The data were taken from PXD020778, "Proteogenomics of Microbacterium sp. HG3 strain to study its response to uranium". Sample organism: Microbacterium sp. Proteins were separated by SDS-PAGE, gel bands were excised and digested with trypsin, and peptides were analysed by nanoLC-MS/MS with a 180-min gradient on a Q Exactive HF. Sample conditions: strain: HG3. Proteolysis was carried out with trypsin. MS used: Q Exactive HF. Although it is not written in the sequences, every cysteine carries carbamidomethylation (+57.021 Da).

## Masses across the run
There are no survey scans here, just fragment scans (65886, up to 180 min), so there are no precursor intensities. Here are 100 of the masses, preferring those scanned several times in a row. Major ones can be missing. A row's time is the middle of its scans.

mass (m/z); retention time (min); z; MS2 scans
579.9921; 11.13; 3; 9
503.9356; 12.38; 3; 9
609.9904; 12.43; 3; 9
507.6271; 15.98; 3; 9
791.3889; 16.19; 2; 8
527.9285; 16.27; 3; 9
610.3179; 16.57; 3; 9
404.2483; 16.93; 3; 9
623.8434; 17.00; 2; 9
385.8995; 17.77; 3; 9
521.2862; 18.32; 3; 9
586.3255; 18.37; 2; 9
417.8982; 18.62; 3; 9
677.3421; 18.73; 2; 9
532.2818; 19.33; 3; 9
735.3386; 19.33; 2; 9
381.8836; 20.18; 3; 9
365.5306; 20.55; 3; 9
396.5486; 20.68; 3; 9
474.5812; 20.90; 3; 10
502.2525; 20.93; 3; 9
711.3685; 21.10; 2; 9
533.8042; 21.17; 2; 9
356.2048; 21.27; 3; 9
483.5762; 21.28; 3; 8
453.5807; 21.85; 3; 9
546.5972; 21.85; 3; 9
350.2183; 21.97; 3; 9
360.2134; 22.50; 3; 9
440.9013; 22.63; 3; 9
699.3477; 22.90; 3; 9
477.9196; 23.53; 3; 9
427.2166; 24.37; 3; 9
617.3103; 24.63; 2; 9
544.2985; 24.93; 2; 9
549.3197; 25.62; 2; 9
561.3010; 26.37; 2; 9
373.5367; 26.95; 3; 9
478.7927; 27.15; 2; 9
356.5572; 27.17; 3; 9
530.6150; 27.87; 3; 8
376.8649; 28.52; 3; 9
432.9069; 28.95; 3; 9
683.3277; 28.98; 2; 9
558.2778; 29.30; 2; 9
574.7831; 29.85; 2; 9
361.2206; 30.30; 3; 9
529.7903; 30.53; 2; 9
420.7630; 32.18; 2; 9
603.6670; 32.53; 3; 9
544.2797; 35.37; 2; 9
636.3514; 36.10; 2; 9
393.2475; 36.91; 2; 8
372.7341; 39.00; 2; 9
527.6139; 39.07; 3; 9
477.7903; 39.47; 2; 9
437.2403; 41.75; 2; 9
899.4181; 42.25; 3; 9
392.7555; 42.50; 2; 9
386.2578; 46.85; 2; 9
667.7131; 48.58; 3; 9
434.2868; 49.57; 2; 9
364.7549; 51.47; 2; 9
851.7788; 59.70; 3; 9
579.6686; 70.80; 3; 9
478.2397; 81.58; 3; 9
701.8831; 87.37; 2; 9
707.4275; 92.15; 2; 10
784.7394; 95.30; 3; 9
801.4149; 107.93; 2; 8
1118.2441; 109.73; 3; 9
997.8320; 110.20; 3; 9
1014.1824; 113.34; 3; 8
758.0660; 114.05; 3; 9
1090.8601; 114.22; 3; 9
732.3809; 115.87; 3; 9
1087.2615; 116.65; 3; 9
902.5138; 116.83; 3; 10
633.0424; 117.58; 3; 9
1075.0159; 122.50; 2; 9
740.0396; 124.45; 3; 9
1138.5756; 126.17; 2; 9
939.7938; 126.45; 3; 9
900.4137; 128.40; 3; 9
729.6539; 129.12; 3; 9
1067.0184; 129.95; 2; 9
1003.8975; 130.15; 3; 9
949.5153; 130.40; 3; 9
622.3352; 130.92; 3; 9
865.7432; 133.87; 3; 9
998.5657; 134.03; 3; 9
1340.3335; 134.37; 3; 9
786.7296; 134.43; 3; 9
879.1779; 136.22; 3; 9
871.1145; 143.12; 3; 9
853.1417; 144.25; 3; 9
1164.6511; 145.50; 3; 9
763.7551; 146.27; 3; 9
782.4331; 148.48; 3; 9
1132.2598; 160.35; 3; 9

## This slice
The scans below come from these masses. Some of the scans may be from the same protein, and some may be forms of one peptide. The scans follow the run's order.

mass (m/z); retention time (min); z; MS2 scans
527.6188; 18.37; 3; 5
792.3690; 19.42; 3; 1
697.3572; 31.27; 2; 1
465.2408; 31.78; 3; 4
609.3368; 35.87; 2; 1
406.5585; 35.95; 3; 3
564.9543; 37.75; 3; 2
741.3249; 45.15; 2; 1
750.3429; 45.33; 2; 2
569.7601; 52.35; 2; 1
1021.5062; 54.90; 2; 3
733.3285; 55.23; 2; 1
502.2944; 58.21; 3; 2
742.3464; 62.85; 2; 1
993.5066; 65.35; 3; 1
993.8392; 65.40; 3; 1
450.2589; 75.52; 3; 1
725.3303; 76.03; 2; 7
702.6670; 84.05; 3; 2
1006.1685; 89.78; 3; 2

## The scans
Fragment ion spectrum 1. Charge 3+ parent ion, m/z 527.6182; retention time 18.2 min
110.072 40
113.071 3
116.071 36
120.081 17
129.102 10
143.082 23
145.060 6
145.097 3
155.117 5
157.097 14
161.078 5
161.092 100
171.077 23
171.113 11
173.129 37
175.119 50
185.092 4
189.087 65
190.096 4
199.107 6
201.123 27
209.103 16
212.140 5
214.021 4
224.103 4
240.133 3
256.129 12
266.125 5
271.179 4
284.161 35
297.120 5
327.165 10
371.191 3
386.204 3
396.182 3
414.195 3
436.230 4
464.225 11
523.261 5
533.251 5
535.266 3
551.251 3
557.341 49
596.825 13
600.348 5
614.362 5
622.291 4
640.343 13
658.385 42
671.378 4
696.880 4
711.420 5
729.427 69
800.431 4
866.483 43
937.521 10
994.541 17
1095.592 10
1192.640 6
Possible identities:
* TSLSPTGAHATPTAIR - confident
Matched peaks:
* 110.072 = H immonium
* 157.097 = internal SP-CO
* 161.092 = a2
* 171.077 = b2-H2O
* 171.113 = internal PT-CO
* 173.129 = internal SL-CO
* 175.119 = y1
* 185.092 = internal SP
* 189.087 = b2
* 199.107 = internal PT
* 201.123 = internal SL
* 209.103 = internal AH
* 256.129 = internal PTG
* 266.125 = internal GAH
* 271.179 = y2-NH3
* 284.161 = b3-H2O
* 327.165 = internal PTGA
* 371.191 = b4-H2O
* 464.225 = internal PTGAH
* 535.266 = internal PTGAHA
* 557.341 = y5
* 596.825 = y12++
* 640.343 = y13++
* 658.385 = y6
* 696.880 = y14++
* 711.420 = y7-H2O
* 729.427 = y7
* 866.483 = y8
* 937.521 = y9
* 994.541 = y10
* 1095.592 = y11
* 1192.640 = y12

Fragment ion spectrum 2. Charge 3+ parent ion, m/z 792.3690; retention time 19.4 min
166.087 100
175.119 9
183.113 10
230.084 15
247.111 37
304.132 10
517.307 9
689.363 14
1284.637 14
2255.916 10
Possible identities:
* VM(+15.99)GAADDAGSSLSGAGSHVGDVKDR - probable
Matched peaks:
* 175.119 = y1
* 183.113 = b2-CH4SO
* 247.111 = b2
* 304.132 = b3
* 517.307 = y4
* 689.363 = y6
* 1284.637 = y13

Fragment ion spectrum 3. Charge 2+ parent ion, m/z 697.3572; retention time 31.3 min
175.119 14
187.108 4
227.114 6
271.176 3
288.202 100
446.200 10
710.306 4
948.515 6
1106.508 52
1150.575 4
Possible identities:
* SRSDTYPAIDIR - probable
Matched peaks:
* 175.119 = y1
* 227.114 = b2-NH3
* 271.176 = y2-NH3
* 288.202 = y2
* 446.200 = b4
* 710.306 = b6
* 948.515 = y8
* 1106.508 = b10
* 1150.575 = y10

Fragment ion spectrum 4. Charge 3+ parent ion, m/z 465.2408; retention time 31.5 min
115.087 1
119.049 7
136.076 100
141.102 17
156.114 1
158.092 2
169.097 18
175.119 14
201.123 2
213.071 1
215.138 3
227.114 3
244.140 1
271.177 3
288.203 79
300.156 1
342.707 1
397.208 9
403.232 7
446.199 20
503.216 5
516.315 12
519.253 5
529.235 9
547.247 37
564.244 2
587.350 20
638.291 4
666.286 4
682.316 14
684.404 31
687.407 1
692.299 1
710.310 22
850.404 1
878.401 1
Same neutral mass as scan 3, in a different charge state and at about the same time. Shared peaks include scan 3's b4, b6, y1 and y2.
Possible identities:
* SRSDTYPAIDIR - confident
Matched peaks:
* 136.076 = Y immonium
* 141.102 = internal PA-CO
* 158.092 = y1-NH3
* 169.097 = internal PA
* 175.119 = y1
* 227.114 = b2-NH3
* 244.140 = b2
* 271.177 = y2-NH3
* 288.203 = y2
* 300.156 = internal AID
* 342.707 = y6++
* 397.208 = internal PAID
* 403.232 = y3
* 446.199 = b4
* 516.315 = y4
* 519.253 = a5
* 529.235 = b5-H2O
* 547.247 = b5
* 587.350 = y5
* 682.316 = a6
* 684.404 = y6
* 692.299 = b6-H2O
* 710.310 = b6
* 850.404 = a8
* 878.401 = b8

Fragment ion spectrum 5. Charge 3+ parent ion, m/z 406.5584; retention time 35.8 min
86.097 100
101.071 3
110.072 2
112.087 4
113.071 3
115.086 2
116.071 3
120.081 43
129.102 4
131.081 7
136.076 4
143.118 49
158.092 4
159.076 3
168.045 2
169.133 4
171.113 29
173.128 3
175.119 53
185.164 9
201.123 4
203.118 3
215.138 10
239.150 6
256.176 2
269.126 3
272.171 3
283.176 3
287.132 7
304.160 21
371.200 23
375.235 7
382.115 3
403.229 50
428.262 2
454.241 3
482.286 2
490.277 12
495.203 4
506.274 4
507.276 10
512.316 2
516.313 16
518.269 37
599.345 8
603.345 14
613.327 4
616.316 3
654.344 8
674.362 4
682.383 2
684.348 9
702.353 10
Possible identities:
* VRDFPSLVER - confident
Matched peaks:
* 86.097 = L/I immonium
* 112.087 = R-NH3 immonium
* 158.092 = y1-NH3
* 173.128 = internal SL-CO
* 175.119 = y1
* 201.123 = internal SL
* 239.150 = b2-NH3
* 256.176 = b2
* 287.132 = y2-NH3
* 304.160 = y2
* 371.200 = b3
* 403.229 = y3
* 490.277 = a4
* 516.313 = y4
* 518.269 = b4
* 603.345 = y5
* 674.362 = a6
* 682.383 = y6-H2O
* 684.348 = b6-H2O
* 702.353 = b6

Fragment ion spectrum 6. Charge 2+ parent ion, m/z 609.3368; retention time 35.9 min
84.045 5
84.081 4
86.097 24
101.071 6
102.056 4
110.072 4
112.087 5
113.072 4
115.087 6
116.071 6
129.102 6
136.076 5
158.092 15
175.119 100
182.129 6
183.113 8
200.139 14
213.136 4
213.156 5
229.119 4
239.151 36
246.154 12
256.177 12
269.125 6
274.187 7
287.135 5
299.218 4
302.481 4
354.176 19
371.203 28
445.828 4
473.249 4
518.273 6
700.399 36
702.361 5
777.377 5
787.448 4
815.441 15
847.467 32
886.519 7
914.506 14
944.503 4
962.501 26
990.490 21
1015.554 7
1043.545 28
Same neutral mass as scan 5, in a different charge state and at about the same time. Recurring here: that scan's b2, b3, b4, b6 and y1.
Possible identities:
* VRDFPSLVER - confident
Matched peaks:
* 84.045 = E-H2O immonium
* 86.097 = L/I immonium
* 102.056 = E immonium
* 112.087 = R-NH3 immonium
* 158.092 = y1-NH3
* 175.119 = y1
* 229.119 = internal VE
* 239.151 = b2-NH3
* 256.177 = b2
* 287.135 = y2-NH3
* 354.176 = b3-NH3
* 371.203 = b3
* 518.273 = b4
* 700.399 = y6
* 702.361 = b6
* 787.448 = a7
* 815.441 = b7
* 847.467 = y7
* 886.519 = a8
* 914.506 = b8
* 962.501 = y8
* 1015.554 = a9
* 1043.545 = b9

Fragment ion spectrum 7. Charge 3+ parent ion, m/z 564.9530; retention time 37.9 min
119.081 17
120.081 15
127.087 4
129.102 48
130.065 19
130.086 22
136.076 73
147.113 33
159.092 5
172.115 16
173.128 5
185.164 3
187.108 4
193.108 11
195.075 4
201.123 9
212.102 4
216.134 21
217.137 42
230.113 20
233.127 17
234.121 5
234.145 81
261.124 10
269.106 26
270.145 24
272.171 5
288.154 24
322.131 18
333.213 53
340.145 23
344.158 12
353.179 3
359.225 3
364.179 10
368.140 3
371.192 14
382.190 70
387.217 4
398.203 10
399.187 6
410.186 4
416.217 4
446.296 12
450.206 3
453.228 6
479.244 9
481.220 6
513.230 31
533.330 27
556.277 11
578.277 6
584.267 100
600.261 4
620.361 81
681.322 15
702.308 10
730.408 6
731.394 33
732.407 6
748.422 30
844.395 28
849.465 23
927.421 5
Possible identities:
* MIHMAPYTQSSIVSK - confident
Matched peaks:
* 129.102 = y1-H2O
* 130.086 = y1-NH3
* 136.076 = Y immonium
* 147.113 = y1
* 173.128 = internal SI-CO
* 187.108 = internal VS
* 201.123 = internal SI
* 212.102 = internal TQ-H2O
* 216.134 = y2-H2O
* 217.137 = a2
* 230.113 = internal TQ
* 233.127 = internal PY-CO
* 234.145 = y2
* 261.124 = internal PY
* 269.106 = internal HM
* 270.145 = internal SSI-H2O
* 288.154 = internal SSI
* 333.213 = y3
* 340.145 = internal HMA
* 364.179 = b3-H2O
* 382.190 = b3
* 416.217 = internal QSSI
* 446.296 = y4
* 453.228 = internal IHMA
* 513.230 = b4
* 533.330 = y5
* 556.277 = a5
* 584.267 = b5
* 620.361 = y6
* 681.322 = b6
* 730.408 = y7-H2O
* 731.394 = y7-NH3
* 748.422 = y7
* 844.395 = b7
* 849.465 = y8
* 927.421 = b8-H2O

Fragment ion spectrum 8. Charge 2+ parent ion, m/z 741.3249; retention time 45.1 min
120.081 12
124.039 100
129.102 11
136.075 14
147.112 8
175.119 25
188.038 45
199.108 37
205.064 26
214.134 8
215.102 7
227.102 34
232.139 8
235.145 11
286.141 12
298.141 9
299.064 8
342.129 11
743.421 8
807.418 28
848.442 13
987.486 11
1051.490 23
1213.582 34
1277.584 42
Possible identities:
* GM(+15.99)PEDEAM(+15.99)AMIVR - possible
* GM(+15.99)PEDEAMAM(+15.99)IVR - unlikely
Matched peaks under the best match:
* 175.119 = y1
* 205.064 = b2
* 342.129 = internal PED
* 743.421 = y7-CH4SO
* 807.418 = y7
* 987.486 = y9-CH4SO
* 1051.490 = y9
* 1213.582 = y11-CH4SO
* 1277.584 = y11

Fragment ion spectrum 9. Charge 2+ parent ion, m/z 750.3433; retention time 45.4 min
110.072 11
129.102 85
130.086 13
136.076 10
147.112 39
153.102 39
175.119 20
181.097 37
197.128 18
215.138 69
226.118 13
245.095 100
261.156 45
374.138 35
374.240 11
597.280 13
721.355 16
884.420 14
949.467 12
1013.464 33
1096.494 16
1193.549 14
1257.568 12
Possible identities:
* ELPM(+15.99)EYAM(+15.99)ELNK - confident
Matched peaks:
* 129.102 = y1-H2O
* 130.086 = y1-NH3
* 136.076 = Y immonium
* 147.112 = y1
* 215.138 = a2
* 261.156 = y2
* 374.138 = internal PM(+15.99)E
* 374.240 = y3
* 721.355 = y6
* 884.420 = y7
* 949.467 = y8-CH4SO
* 1013.464 = y8
* 1096.494 = y9-CH4SO
* 1193.549 = y10-CH4SO

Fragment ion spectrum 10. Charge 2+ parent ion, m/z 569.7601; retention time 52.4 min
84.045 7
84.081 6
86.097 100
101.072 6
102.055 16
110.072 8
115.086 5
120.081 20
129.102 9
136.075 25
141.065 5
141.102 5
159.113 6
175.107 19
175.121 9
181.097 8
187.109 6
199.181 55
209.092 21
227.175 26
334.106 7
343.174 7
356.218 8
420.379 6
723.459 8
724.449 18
Possible identities:
* LIEMGM(+15.99)EGSVG - possible
* LIEM(+15.99)GMEGSVG - possible
Matched peaks under the best match:
* 84.045 = E-H2O immonium
* 86.097 = L/I immonium
* 102.055 = E immonium
* 159.113 = internal SV-CO
* 175.107 = y2
* 187.109 = internal SV
* 199.181 = a2
* 227.175 = b2
* 334.106 = internal GM(+15.99)E
* 356.218 = b3

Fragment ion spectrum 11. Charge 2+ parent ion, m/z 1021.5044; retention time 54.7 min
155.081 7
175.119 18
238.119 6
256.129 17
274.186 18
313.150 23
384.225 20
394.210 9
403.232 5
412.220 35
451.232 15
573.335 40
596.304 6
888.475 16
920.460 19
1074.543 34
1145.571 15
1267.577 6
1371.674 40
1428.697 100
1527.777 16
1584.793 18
Possible identities:
* TTPGTGVGPEAGETVDGLEVR - confident
Matched peaks:
* 155.081 = internal PG
* 175.119 = y1
* 238.119 = internal TPG-H2O
* 256.129 = internal TPG
* 274.186 = y2
* 313.150 = internal PGTG
* 403.232 = y3
* 412.220 = internal PGTGV
* 573.335 = y5
* 596.304 = b7-H2O
* 888.475 = y8
* 920.460 = y19++
* 1074.543 = y10
* 1145.571 = y11
* 1371.674 = y13
* 1428.697 = y14
* 1527.777 = y15
* 1584.793 = y16

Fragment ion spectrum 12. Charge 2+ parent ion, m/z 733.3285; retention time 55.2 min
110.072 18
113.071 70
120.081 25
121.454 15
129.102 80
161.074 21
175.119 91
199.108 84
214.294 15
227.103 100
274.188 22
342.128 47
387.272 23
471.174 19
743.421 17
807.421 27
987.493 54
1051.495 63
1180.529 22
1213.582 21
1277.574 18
Possible identities:
* GMPEDEAM(+15.99)AMIVR - likely
* GMPEDEAMAM(+15.99)IVR - unlikely
Matched peaks under the best match:
* 161.074 = a2
* 175.119 = y1
* 274.188 = y2
* 342.128 = internal PED
* 387.272 = y3
* 471.174 = internal PEDE
* 743.421 = y7-CH4SO
* 807.421 = y7
* 987.493 = y9-CH4SO
* 1051.495 = y9
* 1180.529 = y10
* 1213.582 = y11-CH4SO
* 1277.574 = y11

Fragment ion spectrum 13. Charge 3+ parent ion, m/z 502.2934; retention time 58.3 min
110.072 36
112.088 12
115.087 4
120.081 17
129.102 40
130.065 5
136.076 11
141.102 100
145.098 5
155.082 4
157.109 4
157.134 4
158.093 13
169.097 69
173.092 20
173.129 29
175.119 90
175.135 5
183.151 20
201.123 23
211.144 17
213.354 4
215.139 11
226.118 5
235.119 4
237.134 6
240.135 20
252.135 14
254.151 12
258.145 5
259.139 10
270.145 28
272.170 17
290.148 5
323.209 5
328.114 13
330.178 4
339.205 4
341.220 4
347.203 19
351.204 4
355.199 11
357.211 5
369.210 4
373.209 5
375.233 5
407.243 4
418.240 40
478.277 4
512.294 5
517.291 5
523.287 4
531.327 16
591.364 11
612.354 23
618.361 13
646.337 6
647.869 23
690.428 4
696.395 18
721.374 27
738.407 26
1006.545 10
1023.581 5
Possible identities:
* IPATVTALPFYRR - confident
Matched peaks:
* 112.088 = R-NH3 immonium
* 120.081 = F immonium
* 136.076 = Y immonium
* 157.109 = y1-H2O
* 158.093 = y1-NH3
* 175.119 = y1
* 183.151 = a2
* 211.144 = b2
* 252.135 = internal PAT-H2O
* 270.145 = internal PAT
* 373.209 = internal ATVT
* 512.294 = y8++
* 612.354 = y10++
* 647.869 = y11++
* 696.395 = y12++
* 721.374 = y5-NH3
* 738.407 = y5
* 1006.545 = y8-NH3
* 1023.581 = y8

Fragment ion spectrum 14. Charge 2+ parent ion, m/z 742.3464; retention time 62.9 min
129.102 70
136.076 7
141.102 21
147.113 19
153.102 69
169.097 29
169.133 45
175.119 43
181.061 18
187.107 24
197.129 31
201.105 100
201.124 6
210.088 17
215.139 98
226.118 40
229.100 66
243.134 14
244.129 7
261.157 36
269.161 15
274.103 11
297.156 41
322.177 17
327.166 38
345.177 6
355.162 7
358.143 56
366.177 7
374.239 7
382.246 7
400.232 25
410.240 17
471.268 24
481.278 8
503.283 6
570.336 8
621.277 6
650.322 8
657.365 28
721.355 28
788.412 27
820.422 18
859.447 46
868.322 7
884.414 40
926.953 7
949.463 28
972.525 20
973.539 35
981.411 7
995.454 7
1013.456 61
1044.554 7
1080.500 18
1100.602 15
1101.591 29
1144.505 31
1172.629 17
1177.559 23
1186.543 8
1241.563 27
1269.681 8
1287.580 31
Relative to scan 9, the neutral mass is about 15.99 Da lighter. The peaks in common include scan 9's y1, y2, y3, y6, y7 and y8.
Possible identities:
* ELPMEYAM(+15.99)ELNK - confident
Matched peaks:
* 129.102 = y1-H2O
* 136.076 = Y immonium
* 147.113 = y1
* 215.139 = a2
* 243.134 = b2
* 244.129 = y2-NH3
* 261.157 = y2
* 322.177 = b3-H2O
* 358.143 = internal PME
* 374.239 = y3
* 503.283 = y4
* 621.277 = y10++
* 650.322 = y5
* 721.355 = y6
* 820.422 = y7-CH4SO
* 884.414 = y7
* 949.463 = y8-CH4SO
* 981.411 = b8
* 995.454 = y8-H2O
* 1013.456 = y8
* 1080.500 = y9-CH4SO
* 1144.505 = y9
* 1177.559 = y10-CH4SO
* 1241.563 = y10

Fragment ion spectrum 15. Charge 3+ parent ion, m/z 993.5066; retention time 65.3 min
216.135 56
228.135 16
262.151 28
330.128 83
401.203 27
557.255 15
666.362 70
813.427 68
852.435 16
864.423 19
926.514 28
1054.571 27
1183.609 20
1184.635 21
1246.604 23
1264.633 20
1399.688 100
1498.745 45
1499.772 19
Possible identities:
* VDDVQLGHEATVSKVSEEQLFYLQSR via the M+1 peak - probable
Matched peaks:
* 216.135 = internal SK
* 228.135 = internal VQ
* 262.151 = y2
* 330.128 = b3
* 401.203 = internal EATV
* 557.255 = b5
* 666.362 = y5
* 813.427 = y6
* 864.423 = b8
* 926.514 = y7
* 1054.571 = y8
* 1183.609 = y9
* 1246.604 = b12-H2O
* 1264.633 = b12
* 1399.688 = y11
* 1498.745 = y12

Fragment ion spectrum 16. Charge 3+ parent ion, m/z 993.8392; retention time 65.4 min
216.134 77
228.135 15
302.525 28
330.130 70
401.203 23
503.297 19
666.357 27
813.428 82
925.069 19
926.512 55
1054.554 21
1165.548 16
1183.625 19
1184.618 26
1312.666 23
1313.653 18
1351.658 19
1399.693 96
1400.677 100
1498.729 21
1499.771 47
Possible identities:
* VDDVQLGHEATVSKVSEEQLFYLQSR via the M+2 peak - probable
Matched peaks:
* 216.134 = internal SK
* 228.135 = internal VQ
* 330.130 = b3
* 401.203 = internal EATV
* 503.297 = y4
* 666.357 = y5
* 813.428 = y6
* 926.512 = y7
* 1054.554 = y8
* 1165.548 = b11
* 1183.625 = y9
* 1312.666 = y10
* 1351.658 = b13
* 1399.693 = y11
* 1498.729 = y12

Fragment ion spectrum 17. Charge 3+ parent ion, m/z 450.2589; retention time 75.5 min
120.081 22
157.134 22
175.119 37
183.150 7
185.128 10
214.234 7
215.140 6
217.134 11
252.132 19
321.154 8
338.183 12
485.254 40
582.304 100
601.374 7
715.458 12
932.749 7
Possible identities:
* IPATVTALPFYR - probable
Matched peaks:
* 120.081 = F immonium
* 157.134 = internal AL-CO
* 175.119 = y1
* 183.150 = a2
* 185.128 = internal AL
* 321.154 = y2-NH3
* 338.183 = y2
* 485.254 = y3
* 582.304 = y4

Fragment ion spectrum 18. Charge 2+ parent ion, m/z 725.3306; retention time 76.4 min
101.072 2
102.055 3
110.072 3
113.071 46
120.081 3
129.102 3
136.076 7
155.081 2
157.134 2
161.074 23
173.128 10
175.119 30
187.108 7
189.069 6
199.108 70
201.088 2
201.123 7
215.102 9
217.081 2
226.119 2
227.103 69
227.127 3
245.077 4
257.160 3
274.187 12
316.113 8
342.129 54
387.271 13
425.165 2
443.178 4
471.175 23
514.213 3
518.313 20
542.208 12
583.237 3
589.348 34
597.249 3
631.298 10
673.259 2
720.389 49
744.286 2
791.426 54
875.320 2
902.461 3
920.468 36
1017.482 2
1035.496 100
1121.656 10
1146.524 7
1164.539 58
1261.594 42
Possible identities:
* GMPEDEAMAMIVR - confident
Matched peaks:
* 102.055 = E immonium
* 161.074 = a2
* 175.119 = y1
* 189.069 = b2
* 199.108 = internal PE-CO
* 201.088 = internal EA
* 217.081 = internal ED-CO
* 227.103 = internal PE
* 245.077 = internal ED
* 257.160 = y2-NH3
* 274.187 = y2
* 316.113 = internal DEA
* 342.129 = internal PED
* 387.271 = y3
* 471.175 = internal PEDE
* 518.313 = y4
* 542.208 = internal PEDEA
* 589.348 = y5
* 631.298 = y11++
* 720.389 = y6
* 791.426 = y7
* 902.461 = y8-H2O
* 920.468 = y8
* 1017.482 = y9-H2O
* 1035.496 = y9
* 1146.524 = y10-H2O
* 1164.539 = y10
* 1261.594 = y11

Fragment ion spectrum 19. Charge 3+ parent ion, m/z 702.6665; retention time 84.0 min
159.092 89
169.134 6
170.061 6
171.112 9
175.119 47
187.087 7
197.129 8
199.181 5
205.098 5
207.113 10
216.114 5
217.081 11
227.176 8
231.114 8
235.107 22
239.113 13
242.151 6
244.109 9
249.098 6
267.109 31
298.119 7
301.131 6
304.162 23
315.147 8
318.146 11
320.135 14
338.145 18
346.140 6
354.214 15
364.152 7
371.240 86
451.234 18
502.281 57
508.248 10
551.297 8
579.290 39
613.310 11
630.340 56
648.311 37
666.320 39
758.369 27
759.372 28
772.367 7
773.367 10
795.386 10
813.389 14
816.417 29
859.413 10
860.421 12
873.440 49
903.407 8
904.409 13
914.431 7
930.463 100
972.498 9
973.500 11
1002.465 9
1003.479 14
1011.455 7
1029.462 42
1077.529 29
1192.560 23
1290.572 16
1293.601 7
Possible identities:
* HEALGASFTDFGGWQMPVR - confident
Matched peaks:
* 159.092 = W immonium
* 169.134 = internal PV-CO
* 171.112 = internal LG
* 175.119 = y1
* 197.129 = internal PV
* 205.098 = internal FG
* 207.113 = internal SF-CO
* 216.114 = internal GW-CO
* 217.081 = internal TD
* 235.107 = internal SF
* 239.113 = a2
* 242.151 = internal ALG
* 244.109 = internal GW
* 249.098 = b2-H2O
* 267.109 = b2
* 301.131 = internal GGW
* 315.147 = internal WQ
* 320.135 = b3-H2O
* 338.145 = b3
* 346.140 = internal FTD-H2O
* 354.214 = y3-NH3
* 364.152 = internal FTD
* 371.240 = y3
* 451.234 = b4
* 502.281 = y4
* 508.248 = b5
* 551.297 = a6
* 579.290 = b6
* 613.310 = y5-NH3
* 630.340 = y5
* 648.311 = b7-H2O
* 666.320 = b7
* 795.386 = b8-H2O
* 813.389 = b8
* 816.417 = y6
* 873.440 = y7
* 914.431 = b9
* 930.463 = y8
* 1011.455 = b10-H2O
* 1029.462 = b10
* 1077.529 = y9
* 1192.560 = y10
* 1290.572 = b13
* 1293.601 = y11

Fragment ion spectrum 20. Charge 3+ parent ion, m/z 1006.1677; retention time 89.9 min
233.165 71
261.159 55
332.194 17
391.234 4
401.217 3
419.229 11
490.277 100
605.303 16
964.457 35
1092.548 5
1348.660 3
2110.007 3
Possible identities:
* FLASPTTGSATLFM(+15.99)NLQQKPFDDPAFR - probable
Matched peaks:
* 233.165 = a2
* 261.159 = b2
* 332.194 = b3
* 391.234 = a4
* 401.217 = b4-H2O
* 419.229 = b4
* 490.277 = y4
* 605.303 = y5
* 964.457 = y8
* 1092.548 = y9
* 1348.660 = y11

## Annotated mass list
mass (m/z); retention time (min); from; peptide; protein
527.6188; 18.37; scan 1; TSLSPTGAHATPTAIR; -
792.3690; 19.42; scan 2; VM(+15.99)GAADDAGSSLSGAGSHVGDVKDR; -
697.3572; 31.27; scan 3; SRSDTYPAIDIR; sufB
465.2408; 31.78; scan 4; SRSDTYPAIDIR; sufB
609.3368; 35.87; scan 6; VRDFPSLVER; Glycine cleavage system protein T (A0ACD4B2Q3)
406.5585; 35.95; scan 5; VRDFPSLVER; Glycine cleavage system protein T (A0ACD4B2Q3)
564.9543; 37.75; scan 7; MIHMAPYTQSSIVSK; sufB
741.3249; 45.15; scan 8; GM(+15.99)PEDEAM(+15.99)AMIVR (site uncertain); sufB
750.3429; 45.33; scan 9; ELPM(+15.99)EYAM(+15.99)ELNK; sufB
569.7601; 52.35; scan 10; LIEMGM(+15.99)EGSVG (site uncertain); sufB
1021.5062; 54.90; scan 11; TTPGTGVGPEAGETVDGLEVR; -
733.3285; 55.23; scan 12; GMPEDEAM(+15.99)AMIVR (site uncertain); sufB
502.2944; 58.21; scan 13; IPATVTALPFYRR; Glycine cleavage system protein T (A0ACD4B2Q3)
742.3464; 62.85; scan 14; ELPMEYAM(+15.99)ELNK; sufB
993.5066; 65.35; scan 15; VDDVQLGHEATVSKVSEEQLFYLQSR via the M+1 peak; sufB
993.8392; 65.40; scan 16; VDDVQLGHEATVSKVSEEQLFYLQSR via the M+2 peak; sufB
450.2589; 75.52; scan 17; IPATVTALPFYR; Glycine cleavage system protein T (A0ACD4B2Q3)
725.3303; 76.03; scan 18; GMPEDEAMAMIVR; sufB
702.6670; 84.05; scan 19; HEALGASFTDFGGWQMPVR; Glycine cleavage system protein T (A0ACD4B2Q3)
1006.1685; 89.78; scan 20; FLASPTTGSATLFM(+15.99)NLQQKPFDDPAFR; -

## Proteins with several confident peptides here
- Scans 3, 4, 7, 8, 9, 10, 12, 14, 15, 16 and 18: 6 peptides of Fe-S cluster assembly protein SufB (sufB, A0ACD4BAD8, Microbacterium maritypicum). These scans cover residues 338-352, 391-441 and 450-472 of its 472 residues.
- Scans 5, 6, 13, 17 and 19: 4 peptides of Glycine cleavage system protein T (NMQ05_11875, A0ACD4B2Q3, Microbacterium maritypicum). These scans cover residues 13-31, 130-139 and 386-398 of its 400 residues.